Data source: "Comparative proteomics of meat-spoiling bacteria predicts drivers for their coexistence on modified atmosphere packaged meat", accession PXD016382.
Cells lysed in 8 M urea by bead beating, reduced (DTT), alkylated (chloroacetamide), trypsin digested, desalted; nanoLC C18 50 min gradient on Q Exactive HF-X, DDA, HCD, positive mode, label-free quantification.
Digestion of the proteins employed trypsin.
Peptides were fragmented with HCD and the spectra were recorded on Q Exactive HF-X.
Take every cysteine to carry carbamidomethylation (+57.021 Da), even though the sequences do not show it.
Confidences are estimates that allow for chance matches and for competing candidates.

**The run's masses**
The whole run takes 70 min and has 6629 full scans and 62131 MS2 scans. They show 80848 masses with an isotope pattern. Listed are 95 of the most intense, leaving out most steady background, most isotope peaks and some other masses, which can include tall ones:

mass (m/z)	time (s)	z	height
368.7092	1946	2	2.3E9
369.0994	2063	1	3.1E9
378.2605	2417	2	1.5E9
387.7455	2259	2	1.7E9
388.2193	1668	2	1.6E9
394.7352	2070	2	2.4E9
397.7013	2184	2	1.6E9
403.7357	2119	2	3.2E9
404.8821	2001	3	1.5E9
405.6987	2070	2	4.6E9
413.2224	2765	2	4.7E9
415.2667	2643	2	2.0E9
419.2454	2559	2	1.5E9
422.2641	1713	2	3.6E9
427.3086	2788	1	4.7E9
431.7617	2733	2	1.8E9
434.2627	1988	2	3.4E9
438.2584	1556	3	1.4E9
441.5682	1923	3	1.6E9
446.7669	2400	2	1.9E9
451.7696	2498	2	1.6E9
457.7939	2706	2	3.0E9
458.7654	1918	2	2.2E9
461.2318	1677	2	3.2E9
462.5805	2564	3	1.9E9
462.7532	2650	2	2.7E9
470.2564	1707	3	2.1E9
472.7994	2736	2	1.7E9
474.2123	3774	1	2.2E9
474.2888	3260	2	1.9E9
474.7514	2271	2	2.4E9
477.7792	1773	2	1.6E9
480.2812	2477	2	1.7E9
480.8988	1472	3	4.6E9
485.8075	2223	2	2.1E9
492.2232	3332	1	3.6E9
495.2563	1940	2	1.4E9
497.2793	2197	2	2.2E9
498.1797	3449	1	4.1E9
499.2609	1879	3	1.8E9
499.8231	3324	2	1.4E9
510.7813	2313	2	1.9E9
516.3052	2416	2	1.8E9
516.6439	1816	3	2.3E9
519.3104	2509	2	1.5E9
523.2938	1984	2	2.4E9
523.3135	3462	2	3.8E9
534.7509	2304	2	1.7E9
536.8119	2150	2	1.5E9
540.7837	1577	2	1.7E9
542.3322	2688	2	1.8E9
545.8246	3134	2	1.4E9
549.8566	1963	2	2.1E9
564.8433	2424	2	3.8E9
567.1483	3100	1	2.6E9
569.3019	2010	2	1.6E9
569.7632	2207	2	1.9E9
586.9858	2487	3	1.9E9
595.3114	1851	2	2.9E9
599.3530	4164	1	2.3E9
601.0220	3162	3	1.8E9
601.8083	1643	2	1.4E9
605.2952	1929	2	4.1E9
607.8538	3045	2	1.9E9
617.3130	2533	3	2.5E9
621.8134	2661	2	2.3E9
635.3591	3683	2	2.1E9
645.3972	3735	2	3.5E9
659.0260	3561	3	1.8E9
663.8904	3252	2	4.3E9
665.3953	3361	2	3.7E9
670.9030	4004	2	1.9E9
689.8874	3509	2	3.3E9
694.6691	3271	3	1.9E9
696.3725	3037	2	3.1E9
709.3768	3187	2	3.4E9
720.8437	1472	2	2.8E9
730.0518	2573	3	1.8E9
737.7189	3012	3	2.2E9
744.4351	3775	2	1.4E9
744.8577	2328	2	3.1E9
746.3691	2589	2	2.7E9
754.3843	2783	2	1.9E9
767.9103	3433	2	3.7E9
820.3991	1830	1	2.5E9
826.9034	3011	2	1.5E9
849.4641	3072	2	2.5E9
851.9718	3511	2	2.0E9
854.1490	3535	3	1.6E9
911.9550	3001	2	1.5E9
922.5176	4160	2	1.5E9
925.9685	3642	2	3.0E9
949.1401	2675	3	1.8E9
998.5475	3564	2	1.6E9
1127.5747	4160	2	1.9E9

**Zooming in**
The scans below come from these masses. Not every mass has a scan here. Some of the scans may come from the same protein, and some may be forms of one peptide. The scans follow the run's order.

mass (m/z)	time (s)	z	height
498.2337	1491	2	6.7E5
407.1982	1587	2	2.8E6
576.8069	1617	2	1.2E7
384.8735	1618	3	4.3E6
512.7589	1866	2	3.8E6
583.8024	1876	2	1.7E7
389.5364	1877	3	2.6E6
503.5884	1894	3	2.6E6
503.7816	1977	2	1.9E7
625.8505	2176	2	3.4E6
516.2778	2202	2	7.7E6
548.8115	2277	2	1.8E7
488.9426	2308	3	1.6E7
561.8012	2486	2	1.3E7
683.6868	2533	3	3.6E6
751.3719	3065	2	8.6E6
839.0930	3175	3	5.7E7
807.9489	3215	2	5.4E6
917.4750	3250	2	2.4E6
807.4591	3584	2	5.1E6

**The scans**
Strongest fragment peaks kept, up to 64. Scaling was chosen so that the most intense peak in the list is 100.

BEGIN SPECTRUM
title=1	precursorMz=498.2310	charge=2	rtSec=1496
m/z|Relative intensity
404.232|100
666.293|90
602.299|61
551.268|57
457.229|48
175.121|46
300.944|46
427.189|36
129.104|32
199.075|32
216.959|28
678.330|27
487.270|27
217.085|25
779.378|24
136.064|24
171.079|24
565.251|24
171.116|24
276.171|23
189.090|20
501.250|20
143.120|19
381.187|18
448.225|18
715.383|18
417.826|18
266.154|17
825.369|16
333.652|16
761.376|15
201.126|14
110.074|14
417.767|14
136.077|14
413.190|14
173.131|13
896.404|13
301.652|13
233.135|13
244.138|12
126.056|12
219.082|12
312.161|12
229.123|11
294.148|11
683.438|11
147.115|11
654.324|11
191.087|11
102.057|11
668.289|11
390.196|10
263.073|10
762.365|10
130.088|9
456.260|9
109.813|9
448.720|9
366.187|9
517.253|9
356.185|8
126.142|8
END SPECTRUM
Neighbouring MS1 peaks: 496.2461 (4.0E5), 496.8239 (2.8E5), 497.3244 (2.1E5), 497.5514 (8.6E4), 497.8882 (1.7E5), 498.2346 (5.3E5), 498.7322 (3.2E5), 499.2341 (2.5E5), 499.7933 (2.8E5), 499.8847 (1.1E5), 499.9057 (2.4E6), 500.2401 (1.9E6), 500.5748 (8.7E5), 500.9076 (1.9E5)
Assignments: y1 = 175.121; y2 = 276.171; y4 = 404.232; y5 = 551.268; y6 = 666.293; y6++ = 333.652; y7 = 779.378; y7++ = 390.196; b2 = 217.085; y5-CH4SO = 487.270; y6-CH4SO = 602.299; y6-CH4SO++ = 301.652; y7-CH4SO = 715.383; y7-H2O = 761.376; y7-NH3 = 762.365; y7-H2O++ = 381.187; b2-H2O = 199.075; b3-H2O = 312.161; b4-H2O = 427.189; a1 = 102.057; a2 = 189.090
Best hit: ESIDM(ox)GATR
Est. probability: 90%
Could also be: none in contention
Source protein: Adenosine deaminase (add, A0AAW9JYD5)
Likely interfering peptide: VAM(ox)IQM(ox)DR, 2+, precursor 498.24. Ions: b2 = 171.116; y4 = 565.251; y5 = 678.330; y6 = 825.369; y7 = 896.404

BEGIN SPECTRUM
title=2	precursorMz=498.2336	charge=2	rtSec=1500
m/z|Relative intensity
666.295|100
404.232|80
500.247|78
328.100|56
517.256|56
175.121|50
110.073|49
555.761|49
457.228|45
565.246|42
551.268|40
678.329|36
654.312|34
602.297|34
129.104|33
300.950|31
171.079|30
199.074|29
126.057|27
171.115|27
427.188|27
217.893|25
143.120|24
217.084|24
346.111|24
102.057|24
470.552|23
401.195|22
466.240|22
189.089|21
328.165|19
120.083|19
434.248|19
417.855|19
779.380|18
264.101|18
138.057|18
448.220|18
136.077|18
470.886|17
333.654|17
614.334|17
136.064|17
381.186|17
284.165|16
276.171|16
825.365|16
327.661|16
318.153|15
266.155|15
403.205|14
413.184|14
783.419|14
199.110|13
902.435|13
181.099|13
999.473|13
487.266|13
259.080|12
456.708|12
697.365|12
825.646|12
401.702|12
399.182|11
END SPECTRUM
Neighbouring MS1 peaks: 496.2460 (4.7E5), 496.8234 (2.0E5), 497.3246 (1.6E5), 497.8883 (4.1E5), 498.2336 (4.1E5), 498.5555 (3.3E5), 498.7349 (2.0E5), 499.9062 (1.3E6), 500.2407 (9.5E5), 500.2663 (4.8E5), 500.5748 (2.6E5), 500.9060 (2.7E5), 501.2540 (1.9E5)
Same precursor as scan 1 and at about the same time. Shared peaks include that scan's b2, y1, y2, y4, y5, y6, y6++ and y7.
Assignments: y1 = 175.121; y2 = 276.171; y4 = 404.232; y5 = 551.268; y6 = 666.295; y6++ = 333.654; y7 = 779.380; b2 = 217.084; y5-CH4SO = 487.266; y6-CH4SO = 602.297; y7-H2O++ = 381.186; b2-H2O = 199.074; b4-H2O = 427.188; a1 = 102.057; a2 = 189.089
Best hit: ESIDM(ox)GATR
Est. probability: 99%
Could also be: none in contention
Source protein: Adenosine deaminase (add, A0AAW9JYD5)
Likely interfering peptide: VAM(ox)IQM(ox)DR, 2+, precursor 498.24. Ions: b2 = 171.115; b3 = 318.153; y4 = 565.246; y5 = 678.329; y6 = 825.365

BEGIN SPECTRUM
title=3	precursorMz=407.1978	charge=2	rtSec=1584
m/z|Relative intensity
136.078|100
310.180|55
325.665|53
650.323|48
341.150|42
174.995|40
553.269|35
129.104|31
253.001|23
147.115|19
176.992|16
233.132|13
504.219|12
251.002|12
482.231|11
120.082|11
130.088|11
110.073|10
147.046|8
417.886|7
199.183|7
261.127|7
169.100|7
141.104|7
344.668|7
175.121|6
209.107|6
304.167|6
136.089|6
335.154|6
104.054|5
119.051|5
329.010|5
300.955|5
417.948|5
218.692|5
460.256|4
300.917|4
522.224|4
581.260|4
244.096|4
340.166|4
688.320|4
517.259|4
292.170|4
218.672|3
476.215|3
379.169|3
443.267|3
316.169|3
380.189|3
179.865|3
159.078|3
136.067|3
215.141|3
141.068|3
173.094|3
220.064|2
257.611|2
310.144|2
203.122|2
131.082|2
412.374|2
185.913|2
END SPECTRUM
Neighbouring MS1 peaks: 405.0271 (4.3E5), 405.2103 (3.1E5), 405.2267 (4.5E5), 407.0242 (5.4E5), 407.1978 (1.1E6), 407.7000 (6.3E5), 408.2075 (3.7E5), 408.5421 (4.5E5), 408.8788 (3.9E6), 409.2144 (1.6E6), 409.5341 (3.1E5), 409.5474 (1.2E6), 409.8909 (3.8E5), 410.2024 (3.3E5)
Assignments: y1 = 147.115; y2 = 310.180; y4 = 482.231; y5 = 553.269; y6 = 650.323; y6++ = 325.665; b2 = 261.127; b5 = 504.219; y1-H2O = 129.104; y1-NH3 = 130.088; y2-H2O = 292.170; a2 = 233.132; a3 = 304.167; PA-CO internal = 141.104; PA internal = 169.100; AGD internal = 244.096; PAGD internal = 341.150; immonium Y = 136.078
Best hit: YPAGDYK
Est. probability: 95%
Could also be: none in contention
Source protein: Adenosine deaminase (add, A0AAW9JYD5)

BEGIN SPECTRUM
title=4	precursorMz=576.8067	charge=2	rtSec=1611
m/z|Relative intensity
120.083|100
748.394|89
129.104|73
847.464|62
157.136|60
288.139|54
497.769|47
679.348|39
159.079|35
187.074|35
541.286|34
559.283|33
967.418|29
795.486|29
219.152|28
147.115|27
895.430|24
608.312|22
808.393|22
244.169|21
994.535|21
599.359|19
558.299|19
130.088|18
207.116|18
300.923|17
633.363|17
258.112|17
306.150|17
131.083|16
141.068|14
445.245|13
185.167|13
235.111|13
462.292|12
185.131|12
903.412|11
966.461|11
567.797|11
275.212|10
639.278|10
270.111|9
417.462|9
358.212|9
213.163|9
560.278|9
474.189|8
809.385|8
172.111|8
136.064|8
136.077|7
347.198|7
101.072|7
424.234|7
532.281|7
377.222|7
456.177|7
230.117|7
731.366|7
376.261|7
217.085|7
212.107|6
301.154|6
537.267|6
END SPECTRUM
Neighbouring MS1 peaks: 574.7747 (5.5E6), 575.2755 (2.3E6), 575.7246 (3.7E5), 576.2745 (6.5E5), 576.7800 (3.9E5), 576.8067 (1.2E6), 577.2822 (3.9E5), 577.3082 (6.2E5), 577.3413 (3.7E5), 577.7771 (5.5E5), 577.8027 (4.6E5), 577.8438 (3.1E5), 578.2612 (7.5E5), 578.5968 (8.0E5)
Assignments: y1 = 147.115; y2 = 275.212; y3 = 376.261; y5 = 633.363; y6 = 748.394; y7 = 847.464; y7++ = 424.234; y8 = 994.535; y8++ = 497.769; y9++ = 541.286; b2 = 159.079; b3 = 306.150; y1-H2O = 129.104; y1-NH3 = 130.088; y6-NH3 = 731.366; y9-H2O++ = 532.281; b2-H2O = 141.068; b3-H2O = 288.139; a2 = 131.083; parent-H2O++ = 567.797; SF-CO internal = 207.116; QT-H2O internal = 212.107; QT internal = 230.117; SF internal = 235.111; EQ internal = 258.112; QTK internal = 358.212; DEQT internal = 474.189; immonium Q = 101.072; immonium F = 120.083
Best hit: ASFVDEQTKK
Est. probability: 99%
Could also be: none in contention
Source protein: Adenosine deaminase (add, A0AAW9JYD5)

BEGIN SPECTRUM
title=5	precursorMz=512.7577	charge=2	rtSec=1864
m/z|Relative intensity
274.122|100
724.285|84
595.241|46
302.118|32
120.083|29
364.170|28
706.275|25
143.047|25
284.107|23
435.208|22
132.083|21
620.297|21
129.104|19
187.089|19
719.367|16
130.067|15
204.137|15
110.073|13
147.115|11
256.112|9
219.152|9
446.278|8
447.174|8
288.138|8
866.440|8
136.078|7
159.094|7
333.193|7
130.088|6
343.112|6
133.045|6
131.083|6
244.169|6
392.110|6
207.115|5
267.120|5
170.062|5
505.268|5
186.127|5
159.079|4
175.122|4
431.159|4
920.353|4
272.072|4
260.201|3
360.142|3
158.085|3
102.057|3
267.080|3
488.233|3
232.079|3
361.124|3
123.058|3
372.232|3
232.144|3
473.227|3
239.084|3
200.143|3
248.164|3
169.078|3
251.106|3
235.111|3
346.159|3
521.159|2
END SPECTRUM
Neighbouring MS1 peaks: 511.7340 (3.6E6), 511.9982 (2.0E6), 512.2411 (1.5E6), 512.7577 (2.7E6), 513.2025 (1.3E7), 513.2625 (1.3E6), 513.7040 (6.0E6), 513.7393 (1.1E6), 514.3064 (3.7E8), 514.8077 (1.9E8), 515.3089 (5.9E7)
Against scan 4, this peptide measures about 128.10 Da lighter. The peaks in common include that scan's b2 and y1. Moved by the same mass: that scan's y3 to 248.164 (y2 here), y5 to 505.268 (y4 here), y6 to 620.297 (y5 here), y7 to 719.367 (y6 here), y8 to 866.440 (y7 here).
Assignments: y1 = 147.115; y2 = 248.164; y4 = 505.268; y5 = 620.297; y6 = 719.367; y7 = 866.440; b2 = 159.079; y1-H2O = 129.104; y1-NH3 = 130.088; b3-H2O = 288.138; a2 = 131.083; immonium E = 102.057; immonium F = 120.083
Best hit: ASFVDEQTK
Est. probability: 99%
Could also be: none in contention
Source protein: Adenosine deaminase (add, A0AAW9JYD5)
Likely interfering peptide: DWECACGK, 2+, precursor 513.20. Ions: y2 = 204.137; b2 = 302.118; y3 = 364.170; b3 = 431.159; y4 = 435.208; y5 = 595.241; y6 = 724.285

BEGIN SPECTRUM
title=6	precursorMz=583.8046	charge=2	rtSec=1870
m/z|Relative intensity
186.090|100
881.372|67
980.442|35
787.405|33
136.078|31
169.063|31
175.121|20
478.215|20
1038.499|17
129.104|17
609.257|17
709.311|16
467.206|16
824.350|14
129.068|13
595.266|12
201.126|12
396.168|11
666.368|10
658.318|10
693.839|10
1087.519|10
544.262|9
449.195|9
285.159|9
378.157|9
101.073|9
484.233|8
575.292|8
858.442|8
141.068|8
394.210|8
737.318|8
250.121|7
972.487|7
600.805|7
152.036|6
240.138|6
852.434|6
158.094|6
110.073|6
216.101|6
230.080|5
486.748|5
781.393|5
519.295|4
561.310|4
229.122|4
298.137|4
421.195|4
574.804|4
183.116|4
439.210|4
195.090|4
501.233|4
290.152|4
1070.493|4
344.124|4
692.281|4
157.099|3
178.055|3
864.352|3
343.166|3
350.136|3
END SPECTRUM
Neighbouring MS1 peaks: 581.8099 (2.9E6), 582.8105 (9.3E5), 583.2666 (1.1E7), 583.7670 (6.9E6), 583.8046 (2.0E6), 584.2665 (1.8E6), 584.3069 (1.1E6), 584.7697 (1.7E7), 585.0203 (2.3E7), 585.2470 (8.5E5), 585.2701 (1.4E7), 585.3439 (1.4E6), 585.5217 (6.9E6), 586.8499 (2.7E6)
Assignments: y1 = 175.121; y5 = 519.295; y6 = 666.368; y7 = 781.393; y8 = 852.434; y10 = 1038.499; b5 = 501.233; y1-NH3 = 158.094; parent-NH3++ = 575.292
Best hit: KGEADFGVTSR
Est. probability: 90%
Could also be: none in contention
Source protein: Adenosine deaminase (add, A0AAW9JYD5)
Likely interfering peptide: GQVGSQMGMDR, 2+, precursor 583.27. Ions: b2 = 186.090; b3 = 285.159; y2 = 290.152; y3 = 421.195; y4 = 478.215; y5 = 609.257; y6 = 737.318; y7 = 824.350; y8 = 881.372; y9 = 980.442

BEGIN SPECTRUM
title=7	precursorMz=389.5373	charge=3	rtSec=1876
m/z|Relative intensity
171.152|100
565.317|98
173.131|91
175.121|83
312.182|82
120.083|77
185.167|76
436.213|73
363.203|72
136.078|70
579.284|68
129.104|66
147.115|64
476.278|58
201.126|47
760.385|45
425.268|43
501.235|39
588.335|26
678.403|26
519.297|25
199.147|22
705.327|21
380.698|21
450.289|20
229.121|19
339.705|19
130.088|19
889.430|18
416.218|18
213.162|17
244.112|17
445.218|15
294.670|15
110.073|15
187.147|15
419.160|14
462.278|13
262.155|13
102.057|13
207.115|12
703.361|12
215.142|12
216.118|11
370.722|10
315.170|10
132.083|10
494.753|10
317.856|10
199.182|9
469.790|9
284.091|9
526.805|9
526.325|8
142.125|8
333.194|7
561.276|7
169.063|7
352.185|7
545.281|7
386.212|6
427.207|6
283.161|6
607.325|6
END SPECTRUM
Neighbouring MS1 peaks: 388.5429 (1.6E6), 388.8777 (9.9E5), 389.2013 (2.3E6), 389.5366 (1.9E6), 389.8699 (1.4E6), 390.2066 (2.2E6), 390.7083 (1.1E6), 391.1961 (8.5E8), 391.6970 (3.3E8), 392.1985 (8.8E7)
The same neutral mass as scan 6, in a different charge state and at about the same time. Recurring here: scan 6's b5, y1 and y5.
Assignments: y1 = 175.121; y2 = 262.155; y3 = 363.203; y5 = 519.297; b3 = 315.170; b4 = 386.212; b5 = 501.235; b7 = 705.327; immonium E = 102.057; immonium F = 120.083
Best hit: KGEADFGVTSR
Est. probability: 99%
Could also be: none in contention
Source protein: Adenosine deaminase (add, A0AAW9JYD5)

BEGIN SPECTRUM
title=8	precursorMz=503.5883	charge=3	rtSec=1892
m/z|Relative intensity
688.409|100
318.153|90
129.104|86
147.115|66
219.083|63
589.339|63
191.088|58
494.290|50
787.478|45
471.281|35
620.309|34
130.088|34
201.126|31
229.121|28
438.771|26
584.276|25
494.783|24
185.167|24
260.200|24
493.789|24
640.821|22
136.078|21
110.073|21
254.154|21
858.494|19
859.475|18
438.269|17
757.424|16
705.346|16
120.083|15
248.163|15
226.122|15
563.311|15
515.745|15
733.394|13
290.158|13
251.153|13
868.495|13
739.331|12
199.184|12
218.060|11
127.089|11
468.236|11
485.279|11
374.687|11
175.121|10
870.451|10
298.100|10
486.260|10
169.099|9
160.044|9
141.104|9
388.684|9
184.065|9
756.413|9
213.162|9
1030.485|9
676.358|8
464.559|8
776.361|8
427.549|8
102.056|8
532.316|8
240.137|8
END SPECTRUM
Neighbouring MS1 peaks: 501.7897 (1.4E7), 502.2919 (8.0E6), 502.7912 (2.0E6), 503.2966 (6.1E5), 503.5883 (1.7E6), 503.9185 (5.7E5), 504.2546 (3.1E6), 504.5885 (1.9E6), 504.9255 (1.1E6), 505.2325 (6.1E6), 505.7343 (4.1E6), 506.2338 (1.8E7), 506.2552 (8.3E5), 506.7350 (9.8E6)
Assignments: y1 = 175.121; y6 = 620.309; y7 = 733.394; y8 = 870.451; y9 = 1030.485; y9++ = 515.745; y10++ = 584.276; y11++ = 640.821; y11+++ = 427.549; y12++ = 705.346; b2 = 229.121; b4++ = 240.137; b6 = 776.361; b6++ = 388.684; a2 = 201.126; immonium E = 102.056; immonium H = 110.073
Best hit: VELHCHLDGSVSR
Est. probability: 99%
Could also be: none in contention
Source protein: Adenosine deaminase (add, A0AAW9JYD5)

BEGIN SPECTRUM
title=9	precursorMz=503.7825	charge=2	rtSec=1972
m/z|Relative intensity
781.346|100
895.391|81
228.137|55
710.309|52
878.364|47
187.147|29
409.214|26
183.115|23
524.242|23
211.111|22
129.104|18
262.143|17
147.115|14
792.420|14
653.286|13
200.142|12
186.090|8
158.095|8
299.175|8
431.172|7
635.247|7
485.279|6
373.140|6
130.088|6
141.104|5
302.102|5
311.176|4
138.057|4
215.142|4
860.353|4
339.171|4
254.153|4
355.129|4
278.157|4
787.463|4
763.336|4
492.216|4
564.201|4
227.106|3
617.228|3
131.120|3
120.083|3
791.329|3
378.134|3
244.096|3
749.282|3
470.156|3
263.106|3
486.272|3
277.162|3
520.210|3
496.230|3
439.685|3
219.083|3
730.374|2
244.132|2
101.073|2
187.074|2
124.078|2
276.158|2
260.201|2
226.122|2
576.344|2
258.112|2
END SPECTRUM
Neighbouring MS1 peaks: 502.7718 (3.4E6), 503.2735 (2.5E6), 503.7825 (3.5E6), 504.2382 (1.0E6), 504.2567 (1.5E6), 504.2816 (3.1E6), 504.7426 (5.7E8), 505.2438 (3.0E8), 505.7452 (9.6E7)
Assignments: y1 = 147.115; y5 = 576.344; y7 = 792.420; b2 = 215.142; y1-NH3 = 130.088; a2 = 187.147
Best hit: TITDTNLTK
Est. probability: 85%
Could also be: none in contention
Source protein: Adenosine deaminase (add, A0AAW9JYD5)

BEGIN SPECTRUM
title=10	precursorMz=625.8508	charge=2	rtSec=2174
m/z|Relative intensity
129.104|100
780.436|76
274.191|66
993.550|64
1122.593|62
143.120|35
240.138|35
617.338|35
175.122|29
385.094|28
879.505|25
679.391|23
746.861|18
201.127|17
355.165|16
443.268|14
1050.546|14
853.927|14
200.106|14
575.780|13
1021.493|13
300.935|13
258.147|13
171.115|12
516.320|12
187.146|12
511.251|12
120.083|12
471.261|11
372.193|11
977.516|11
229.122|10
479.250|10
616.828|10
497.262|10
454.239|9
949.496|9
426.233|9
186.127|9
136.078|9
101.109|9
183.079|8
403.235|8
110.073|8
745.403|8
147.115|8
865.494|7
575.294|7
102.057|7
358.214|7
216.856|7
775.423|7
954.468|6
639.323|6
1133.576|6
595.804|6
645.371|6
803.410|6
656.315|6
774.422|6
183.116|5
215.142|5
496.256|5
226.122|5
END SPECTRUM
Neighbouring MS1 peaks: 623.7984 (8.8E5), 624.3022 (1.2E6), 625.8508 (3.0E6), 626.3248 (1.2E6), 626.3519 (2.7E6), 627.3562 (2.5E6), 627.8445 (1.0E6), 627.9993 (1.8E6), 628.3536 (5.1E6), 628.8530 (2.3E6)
Assignments: y1 = 175.122; y2 = 274.191; y3 = 403.235; y4 = 516.320; y5 = 679.391; y6 = 780.436; y7 = 879.505; y8 = 993.550; y9 = 1122.593; b2 = 258.147; b3 = 372.193; b4 = 471.261; b2-H2O = 240.138; b3-NH3 = 355.165; b4-NH3 = 454.239; a1 = 101.109; a4 = 443.268; parent-NH3++ = 617.338; VT-H2O internal = 183.116; VT internal = 201.127; EV internal = 229.122; immonium E = 102.057; immonium Y = 136.078
Best hit: KENVTYIEVR
Est. probability: 99%
Could also be: none in contention
Source protein: Adenosine deaminase (add, A0AAW9JYD5)

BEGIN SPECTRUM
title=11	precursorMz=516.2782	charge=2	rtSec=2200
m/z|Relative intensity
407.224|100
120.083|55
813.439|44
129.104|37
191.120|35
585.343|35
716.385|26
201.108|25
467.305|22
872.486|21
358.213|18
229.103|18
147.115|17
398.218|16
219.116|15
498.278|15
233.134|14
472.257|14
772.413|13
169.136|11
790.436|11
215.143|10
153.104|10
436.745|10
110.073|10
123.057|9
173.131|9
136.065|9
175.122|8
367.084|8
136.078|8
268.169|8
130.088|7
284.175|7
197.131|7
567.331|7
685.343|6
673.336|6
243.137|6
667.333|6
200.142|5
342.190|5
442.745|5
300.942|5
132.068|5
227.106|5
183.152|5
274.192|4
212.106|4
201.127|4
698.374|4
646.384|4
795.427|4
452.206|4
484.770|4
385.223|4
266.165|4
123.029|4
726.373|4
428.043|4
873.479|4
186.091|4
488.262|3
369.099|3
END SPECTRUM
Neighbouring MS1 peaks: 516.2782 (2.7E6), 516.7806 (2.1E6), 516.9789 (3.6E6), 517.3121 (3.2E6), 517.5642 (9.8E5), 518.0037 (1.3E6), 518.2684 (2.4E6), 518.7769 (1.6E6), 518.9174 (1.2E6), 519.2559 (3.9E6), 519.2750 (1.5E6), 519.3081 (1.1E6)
Assignments: y1 = 147.115; y2 = 284.175; y3 = 385.223; y4 = 472.257; y5 = 585.343; y6 = 716.385; y7 = 813.439; y7++ = 407.224; y8++ = 442.745; b2 = 219.116; y1-H2O = 129.104; y1-NH3 = 130.088; y2-H2O = 266.165; y5-H2O = 567.331; y6-H2O = 698.374; y7-H2O = 795.427; y7-H2O++ = 398.218; a2 = 191.120; LS-CO internal = 173.131; PM-CO internal = 201.108; LS internal = 201.127; PM internal = 229.103; PML internal = 342.190; PMLSTH internal = 667.333; immonium H = 110.073; immonium F = 120.083
Best hit: FAPMLSTHK
Est. probability: 99%
Could also be: none in contention
Source protein: Adenosine deaminase (add, A0AAW9JYD5)

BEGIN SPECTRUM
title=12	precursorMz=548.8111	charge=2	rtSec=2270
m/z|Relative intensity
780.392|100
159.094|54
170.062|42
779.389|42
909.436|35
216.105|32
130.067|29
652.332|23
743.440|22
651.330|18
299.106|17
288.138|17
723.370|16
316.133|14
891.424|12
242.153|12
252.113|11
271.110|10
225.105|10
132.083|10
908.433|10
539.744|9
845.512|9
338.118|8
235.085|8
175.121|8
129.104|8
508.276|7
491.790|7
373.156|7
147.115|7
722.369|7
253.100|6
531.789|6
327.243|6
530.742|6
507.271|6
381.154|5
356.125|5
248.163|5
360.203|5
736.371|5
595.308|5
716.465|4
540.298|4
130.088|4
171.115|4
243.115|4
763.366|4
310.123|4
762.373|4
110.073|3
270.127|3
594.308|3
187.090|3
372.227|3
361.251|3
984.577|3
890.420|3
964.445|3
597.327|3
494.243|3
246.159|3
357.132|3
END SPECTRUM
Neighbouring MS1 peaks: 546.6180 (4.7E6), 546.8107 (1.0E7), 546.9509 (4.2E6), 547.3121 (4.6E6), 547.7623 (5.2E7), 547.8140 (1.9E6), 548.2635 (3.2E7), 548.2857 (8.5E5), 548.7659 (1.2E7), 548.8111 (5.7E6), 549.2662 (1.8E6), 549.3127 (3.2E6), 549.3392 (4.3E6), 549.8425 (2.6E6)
Assignments: y1 = 147.115; y2 = 248.163; y3 = 361.251; y6 = 716.465; y7 = 845.512; y8++ = 491.790; b2 = 252.113; b3 = 381.154; b4 = 494.243; b6 = 736.371; y1-H2O = 129.104; y1-NH3 = 130.088; b2-NH3 = 235.085; parent-NH3++ = 540.298; immonium H = 110.073
Best hit: NHEIIELTK
Est. probability: 90%
Could also be: none in contention
Source protein: Adenosine deaminase (add, A0AAW9JYD5)
Likely interfering peptide: WEGAGSFNAR, 2+, precursor 547.76. Ions: y1 = 175.121; y2 = 246.159; b2 = 316.133; y3 = 360.203; b3 = 373.156; y4 = 507.271; y5 = 594.308; y6 = 651.330; y7 = 722.369; y8 = 779.389; y9 = 908.433

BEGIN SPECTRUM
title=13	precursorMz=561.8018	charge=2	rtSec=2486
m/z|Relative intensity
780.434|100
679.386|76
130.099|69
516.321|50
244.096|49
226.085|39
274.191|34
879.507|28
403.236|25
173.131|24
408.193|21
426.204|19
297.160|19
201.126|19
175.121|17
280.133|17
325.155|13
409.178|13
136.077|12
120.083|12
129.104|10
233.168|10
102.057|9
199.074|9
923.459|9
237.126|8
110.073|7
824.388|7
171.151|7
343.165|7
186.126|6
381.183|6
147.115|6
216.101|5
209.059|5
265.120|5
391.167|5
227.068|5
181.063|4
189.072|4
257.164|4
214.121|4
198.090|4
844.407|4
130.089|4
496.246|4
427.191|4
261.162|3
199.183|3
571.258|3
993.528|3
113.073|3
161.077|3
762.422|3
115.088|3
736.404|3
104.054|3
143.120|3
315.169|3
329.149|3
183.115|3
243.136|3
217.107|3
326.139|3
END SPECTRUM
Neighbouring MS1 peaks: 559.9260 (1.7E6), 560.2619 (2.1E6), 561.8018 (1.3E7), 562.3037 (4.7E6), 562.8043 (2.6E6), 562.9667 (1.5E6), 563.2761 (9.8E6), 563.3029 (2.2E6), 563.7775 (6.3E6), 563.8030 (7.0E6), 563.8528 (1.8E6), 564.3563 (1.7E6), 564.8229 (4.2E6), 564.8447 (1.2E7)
Compared with scan 10, this peptide measures about 128.10 Da lighter. Recurring here: scan 10's y1, y2, y3, y4, y5, y6 and y7. Moved by the same mass: scan 10's b3 to 244.096 (b2 here), b4 to 343.165 (b3 here).
Assignments: y1 = 175.121; y2 = 274.191; y3 = 403.236; y4 = 516.321; y5 = 679.386; y6 = 780.434; y7 = 879.507; b2 = 244.096; b3 = 343.165; y2-NH3 = 257.164; y6-H2O = 762.422; b2-H2O = 226.085; b2-NH3 = 227.068; b3-H2O = 325.155; b3-NH3 = 326.139; b4-H2O = 426.204; b4-NH3 = 427.191; a1 = 102.057; a2 = 216.101; a3 = 315.169; VT-CO internal = 173.131; VT-H2O internal = 183.115; NV-CO internal = 186.126; VT internal = 201.126; NV internal = 214.121; TY-CO internal = 237.126; IE internal = 243.136; TY internal = 265.120; immonium Y = 136.077
Best hit: ENVTYIEVR
Est. probability: 99%
Could also be: none in contention
Source protein: Adenosine deaminase (add, A0AAW9JYD5)

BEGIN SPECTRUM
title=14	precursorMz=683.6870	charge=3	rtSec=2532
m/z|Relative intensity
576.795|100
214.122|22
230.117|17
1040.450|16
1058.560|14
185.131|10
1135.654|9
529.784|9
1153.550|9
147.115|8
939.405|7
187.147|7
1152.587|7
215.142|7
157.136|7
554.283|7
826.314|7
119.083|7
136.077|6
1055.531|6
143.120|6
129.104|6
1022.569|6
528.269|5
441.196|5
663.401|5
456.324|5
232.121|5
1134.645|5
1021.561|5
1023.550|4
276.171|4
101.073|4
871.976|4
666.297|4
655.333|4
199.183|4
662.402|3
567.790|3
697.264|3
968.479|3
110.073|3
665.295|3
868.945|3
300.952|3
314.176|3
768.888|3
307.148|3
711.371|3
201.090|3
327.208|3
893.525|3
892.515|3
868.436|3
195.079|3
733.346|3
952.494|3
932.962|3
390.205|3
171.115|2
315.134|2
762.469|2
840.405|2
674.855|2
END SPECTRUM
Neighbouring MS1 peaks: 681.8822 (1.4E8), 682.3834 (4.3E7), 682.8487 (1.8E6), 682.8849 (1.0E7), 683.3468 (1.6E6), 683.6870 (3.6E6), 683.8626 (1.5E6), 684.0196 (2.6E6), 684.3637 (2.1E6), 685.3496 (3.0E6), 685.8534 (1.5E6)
Assignments: y1 = 147.115; y9 = 1058.560; y9++ = 529.784; y12++ = 711.371; y13++ = 768.888; y15++ = 868.436; y16++ = 932.962; y17++ = 968.479; b2 = 185.131; b3 = 314.176; y1-H2O = 129.104; a2 = 157.136; immonium Q = 101.073; immonium Y = 136.077; y15++ isotope = 868.945
Best hit: IAEAQDYSLPESEAELRK
Est. probability: 90%
Could also be: none in contention
Source protein: Adenosine deaminase (add, A0AAW9JYD5)
Likely interfering peptide: VNITLECTECK, 2+, precursor 683.83. Ions: b2 = 214.122; y2 = 307.148; b3 = 327.208; y6 = 826.314; y7 = 939.405; y8 = 1040.450

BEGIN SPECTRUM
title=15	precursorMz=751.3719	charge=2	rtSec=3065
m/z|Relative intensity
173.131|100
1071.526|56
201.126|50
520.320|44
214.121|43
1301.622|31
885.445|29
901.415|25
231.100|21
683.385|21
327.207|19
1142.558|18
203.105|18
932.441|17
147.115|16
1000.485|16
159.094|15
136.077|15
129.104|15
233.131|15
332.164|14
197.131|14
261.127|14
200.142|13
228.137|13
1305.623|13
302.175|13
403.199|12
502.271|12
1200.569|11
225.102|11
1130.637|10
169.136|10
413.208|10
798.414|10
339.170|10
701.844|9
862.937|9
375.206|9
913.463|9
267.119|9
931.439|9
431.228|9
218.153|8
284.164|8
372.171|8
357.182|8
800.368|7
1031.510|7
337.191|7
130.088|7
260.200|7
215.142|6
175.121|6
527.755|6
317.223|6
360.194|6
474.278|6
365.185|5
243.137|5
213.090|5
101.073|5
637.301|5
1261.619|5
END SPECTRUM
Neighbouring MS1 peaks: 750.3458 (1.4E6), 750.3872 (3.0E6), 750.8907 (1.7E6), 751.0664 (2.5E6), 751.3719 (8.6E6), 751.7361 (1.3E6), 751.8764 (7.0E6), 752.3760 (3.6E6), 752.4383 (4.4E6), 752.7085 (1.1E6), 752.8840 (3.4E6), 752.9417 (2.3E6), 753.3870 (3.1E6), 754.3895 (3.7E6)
Assignments: y1 = 147.115; y2 = 260.200; y4 = 520.320; y5 = 683.385; y6 = 798.414; y7 = 885.445; y8 = 1071.526; y9 = 1200.569; y10 = 1301.622; b2 = 201.126; b3 = 302.175; y1-H2O = 129.104; y1-NH3 = 130.088; y8-NH3++ = 527.755; b3-H2O = 284.164; b4-H2O = 413.208; a2 = 173.131; TE-CO internal = 203.105; TE-H2O internal = 213.090; TE internal = 231.100; YP-CO internal = 233.131; YP internal = 261.127; immonium Y = 136.077; immonium W = 159.094
Best hit: TVTEWSDYPYLK
Est. probability: 99%
Could also be: none in contention
Source protein: Adenosine deaminase (add, A0AAW9JYD5)
Likely interfering peptide: VPYAAVTYFDAER, 2+, precursor 751.38. Ions: y1 = 175.121; b2 = 197.131; b3 = 360.194; y3 = 375.206; b5 = 502.271; y5 = 637.301; y6 = 800.368; y7 = 901.415; y8 = 1000.485; y10 = 1142.558; y11 = 1305.623

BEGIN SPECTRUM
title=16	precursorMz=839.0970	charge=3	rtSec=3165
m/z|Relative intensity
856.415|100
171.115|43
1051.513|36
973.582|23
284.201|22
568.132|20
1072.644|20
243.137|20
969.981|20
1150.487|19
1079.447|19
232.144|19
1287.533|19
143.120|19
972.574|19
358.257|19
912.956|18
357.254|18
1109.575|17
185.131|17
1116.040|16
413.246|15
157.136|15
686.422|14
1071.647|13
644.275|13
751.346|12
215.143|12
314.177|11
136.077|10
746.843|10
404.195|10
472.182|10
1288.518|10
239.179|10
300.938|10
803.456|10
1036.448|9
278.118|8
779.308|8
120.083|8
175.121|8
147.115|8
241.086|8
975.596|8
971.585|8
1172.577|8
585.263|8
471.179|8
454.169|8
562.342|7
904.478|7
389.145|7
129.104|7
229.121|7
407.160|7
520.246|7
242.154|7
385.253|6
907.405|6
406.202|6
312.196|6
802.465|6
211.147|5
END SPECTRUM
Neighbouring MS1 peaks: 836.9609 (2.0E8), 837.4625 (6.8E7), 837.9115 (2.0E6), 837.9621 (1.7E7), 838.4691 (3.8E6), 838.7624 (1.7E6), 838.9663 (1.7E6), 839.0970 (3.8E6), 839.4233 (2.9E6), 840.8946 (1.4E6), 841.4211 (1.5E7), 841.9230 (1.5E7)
Assignments: y1 = 175.121; y10 = 1079.447; y11 = 1150.487; y12++ = 644.275; y14++ = 751.346; y16++ = 856.415; y17++ = 912.956; y18++ = 969.981; y19++ = 1051.513; y20++ = 1116.040; y21++ = 1172.577; b2 = 171.115; b3 = 284.201; b4 = 413.246; a2 = 143.120; a4 = 385.253; AL-CO internal = 157.136; AL internal = 185.131; LP internal = 211.147; IT internal = 215.143; LE internal = 243.137; YN internal = 278.118; PIT internal = 312.196; ALE internal = 314.177; LEY internal = 406.202; EYN internal = 407.160; LEYN internal = 520.246; PITLH internal = 562.342; immonium Y = 136.077
Best hit: VALEYNLPITLHAGECGCAGNVR picked at isotope +1
Est. probability: 99%
Could also be: none in contention
Source protein: Adenosine deaminase (add, A0AAW9JYD5)

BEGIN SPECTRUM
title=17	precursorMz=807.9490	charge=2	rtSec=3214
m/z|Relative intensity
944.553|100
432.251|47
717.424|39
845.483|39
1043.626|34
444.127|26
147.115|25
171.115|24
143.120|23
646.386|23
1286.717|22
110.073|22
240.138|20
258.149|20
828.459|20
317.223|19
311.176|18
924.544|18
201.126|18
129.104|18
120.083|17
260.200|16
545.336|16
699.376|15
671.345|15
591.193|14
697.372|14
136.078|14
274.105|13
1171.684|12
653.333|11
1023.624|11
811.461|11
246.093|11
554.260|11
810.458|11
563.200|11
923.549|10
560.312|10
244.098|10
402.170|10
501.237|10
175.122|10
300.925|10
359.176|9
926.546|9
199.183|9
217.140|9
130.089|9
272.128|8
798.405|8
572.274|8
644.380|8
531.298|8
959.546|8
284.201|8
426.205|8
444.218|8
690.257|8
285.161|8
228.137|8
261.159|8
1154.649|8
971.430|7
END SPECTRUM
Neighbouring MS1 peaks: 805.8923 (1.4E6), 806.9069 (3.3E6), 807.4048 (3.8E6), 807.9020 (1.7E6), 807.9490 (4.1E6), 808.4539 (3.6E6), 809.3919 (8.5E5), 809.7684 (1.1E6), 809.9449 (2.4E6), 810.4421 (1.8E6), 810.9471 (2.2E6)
Assignments: y1 = 147.115; y2 = 260.200; y3 = 317.223; y4 = 432.251; y5 = 545.336; y6 = 646.386; y7 = 717.424; y8 = 845.483; y9 = 944.553; y10 = 1043.626; y11 = 1171.684; y12 = 1286.717; b2 = 171.115; b3 = 258.149; b5 = 444.218; b6 = 572.274; b7 = 671.345; y1-H2O = 129.104; y1-NH3 = 130.089; y8-NH3 = 828.459; y9-H2O = 926.546; y11-NH3 = 1154.649; b3-H2O = 240.138; b4-H2O = 311.176; b5-H2O = 426.205; b6-H2O = 554.260; b7-H2O = 653.333; a2 = 143.120; LS internal = 201.126; QV internal = 228.137; DQ internal = 244.098; SAD internal = 274.105; SADQ internal = 402.170
Best hit: GLSADQVVQATLN(deam)GLK
Est. probability: 99%
Could also be: none in contention
Source protein: Adenosine deaminase (add, A0AAW9JYD5)

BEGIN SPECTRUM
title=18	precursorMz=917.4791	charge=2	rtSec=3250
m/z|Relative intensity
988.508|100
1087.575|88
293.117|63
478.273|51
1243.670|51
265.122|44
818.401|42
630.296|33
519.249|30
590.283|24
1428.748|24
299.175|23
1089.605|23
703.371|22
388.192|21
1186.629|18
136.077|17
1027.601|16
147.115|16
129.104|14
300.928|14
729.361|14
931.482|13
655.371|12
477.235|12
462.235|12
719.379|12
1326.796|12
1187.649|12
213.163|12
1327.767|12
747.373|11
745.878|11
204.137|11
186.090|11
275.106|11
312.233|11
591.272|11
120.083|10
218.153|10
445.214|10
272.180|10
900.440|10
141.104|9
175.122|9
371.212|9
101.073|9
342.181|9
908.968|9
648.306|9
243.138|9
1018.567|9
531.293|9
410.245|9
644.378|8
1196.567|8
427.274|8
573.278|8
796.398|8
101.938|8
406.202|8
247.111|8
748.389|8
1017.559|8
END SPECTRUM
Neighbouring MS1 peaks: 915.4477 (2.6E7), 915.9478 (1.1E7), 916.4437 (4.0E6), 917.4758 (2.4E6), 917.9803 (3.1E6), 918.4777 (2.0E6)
Assignments: y1 = 147.115; y2 = 218.153; y5 = 519.249; y6 = 590.283; y7 = 703.371; y8 = 818.401; y9 = 931.482; y10 = 988.508; y11 = 1087.575; y13 = 1243.670; y15 = 1428.748; b2 = 293.117; b3 = 406.202; b6 = 648.306; b7 = 747.373; y1-H2O = 129.104; b2-H2O = 275.106; b3-H2O = 388.192; b4-H2O = 445.214; b5-H2O = 573.278; b6-H2O = 630.296; b7-H2O = 729.361; a2 = 265.122; a7 = 719.379; parent-NH3++ = 908.968; GQ internal = 186.090; LGQ internal = 299.175; GQGV internal = 342.181; immonium Q = 101.073; immonium Y = 136.077
Best hit: EYLGQGVVGIDLAGDEAK
Est. probability: 99%
Could also be: none in contention
Source protein: Adenosine deaminase (add, A0AAW9JYD5)

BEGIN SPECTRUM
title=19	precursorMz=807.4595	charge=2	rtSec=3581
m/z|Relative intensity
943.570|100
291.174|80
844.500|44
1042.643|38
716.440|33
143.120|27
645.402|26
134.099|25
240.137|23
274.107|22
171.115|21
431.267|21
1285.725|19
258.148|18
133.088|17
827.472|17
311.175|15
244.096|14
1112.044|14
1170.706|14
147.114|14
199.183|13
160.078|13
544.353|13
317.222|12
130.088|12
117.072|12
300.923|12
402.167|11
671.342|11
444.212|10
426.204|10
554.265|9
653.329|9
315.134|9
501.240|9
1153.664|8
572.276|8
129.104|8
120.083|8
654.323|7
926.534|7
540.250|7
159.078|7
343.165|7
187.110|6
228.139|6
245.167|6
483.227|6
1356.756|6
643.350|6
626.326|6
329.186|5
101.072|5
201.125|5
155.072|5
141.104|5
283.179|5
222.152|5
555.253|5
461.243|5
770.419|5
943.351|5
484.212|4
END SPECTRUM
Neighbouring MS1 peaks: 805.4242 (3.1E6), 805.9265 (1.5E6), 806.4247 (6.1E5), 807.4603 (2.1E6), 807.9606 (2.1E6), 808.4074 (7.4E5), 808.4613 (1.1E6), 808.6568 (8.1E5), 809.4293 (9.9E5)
Compared with scan 17, the neutral mass is about 0.98 Da lighter. The peaks in common include scan 17's b2, b3, b5, b6, b7, y1 and y3. Moved by the same mass: that scan's y4 to 431.267, y5 to 544.353, y6 to 645.402, y7 to 716.440, y8 to 844.500.
Assignments: y1 = 147.114; y3 = 317.222; y4 = 431.267; y5 = 544.353; y6 = 645.402; y7 = 716.440; y8 = 844.500; y9 = 943.570; y10 = 1042.643; y11 = 1170.706; y12 = 1285.725; y13 = 1356.756; b2 = 171.115; b3 = 258.148; b4 = 329.186; b5 = 444.212; b6 = 572.276; b7 = 671.342; b8 = 770.419; y1-H2O = 129.104; y1-NH3 = 130.088; y8-NH3 = 827.472; y9-NH3 = 926.534; y11-NH3 = 1153.664; b3-H2O = 240.137; b4-H2O = 311.175; b5-H2O = 426.204; b6-H2O = 554.265; b6-NH3 = 555.253; b7-H2O = 653.329; b7-NH3 = 654.323; a2 = 143.120; a7 = 643.350; SA internal = 159.078; LS internal = 201.125; QV internal = 228.139; DQ internal = 244.096; SAD internal = 274.107; ADQ internal = 315.134; DQV internal = 343.165; SADQ internal = 402.167; immonium Q = 101.072
Best hit: GLSADQVVQATLNGLK
Est. probability: 99%
Could also be: none in contention
Source protein: Adenosine deaminase (add, A0AAW9JYD5)

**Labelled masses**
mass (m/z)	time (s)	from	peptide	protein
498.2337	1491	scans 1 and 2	ESIDM(ox)GATR	add
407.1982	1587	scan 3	YPAGDYK	add
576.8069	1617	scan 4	ASFVDEQTKK	add
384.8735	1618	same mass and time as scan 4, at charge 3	ASFVDEQTKK	add
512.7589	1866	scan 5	ASFVDEQTK	add
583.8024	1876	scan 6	KGEADFGVTSR	add
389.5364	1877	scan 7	KGEADFGVTSR	add
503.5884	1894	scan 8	VELHCHLDGSVSR	add
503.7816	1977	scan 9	TITDTNLTK	add
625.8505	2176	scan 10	KENVTYIEVR	add
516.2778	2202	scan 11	FAPMLSTHK	add
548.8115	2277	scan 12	NHEIIELTK	add
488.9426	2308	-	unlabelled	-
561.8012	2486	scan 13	ENVTYIEVR	add
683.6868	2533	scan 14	IAEAQDYSLPESEAELRK	add
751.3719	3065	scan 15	TVTEWSDYPYLK	add
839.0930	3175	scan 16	VALEYNLPITLHAGECGCAGNVR picked at isotope +1	add
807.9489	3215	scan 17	GLSADQVVQATLN(deam)GLK	add
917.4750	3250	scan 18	EYLGQGVVGIDLAGDEAK	add
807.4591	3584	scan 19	GLSADQVVQATLNGLK	add

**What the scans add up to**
- Scans 1, 2, 3, 4, 5, 6, 7, 8, 9, 10, 11, 12, 13, 14, 15, 16, 17, 18 and 19: 16 peptides of Adenosine deaminase (add, A0AAW9JYD5). These scans cover residues 13-25, 31-48, 92-137, 151-184, 189-220, 256-267, 283-291 and 317-326 of its 340 residues.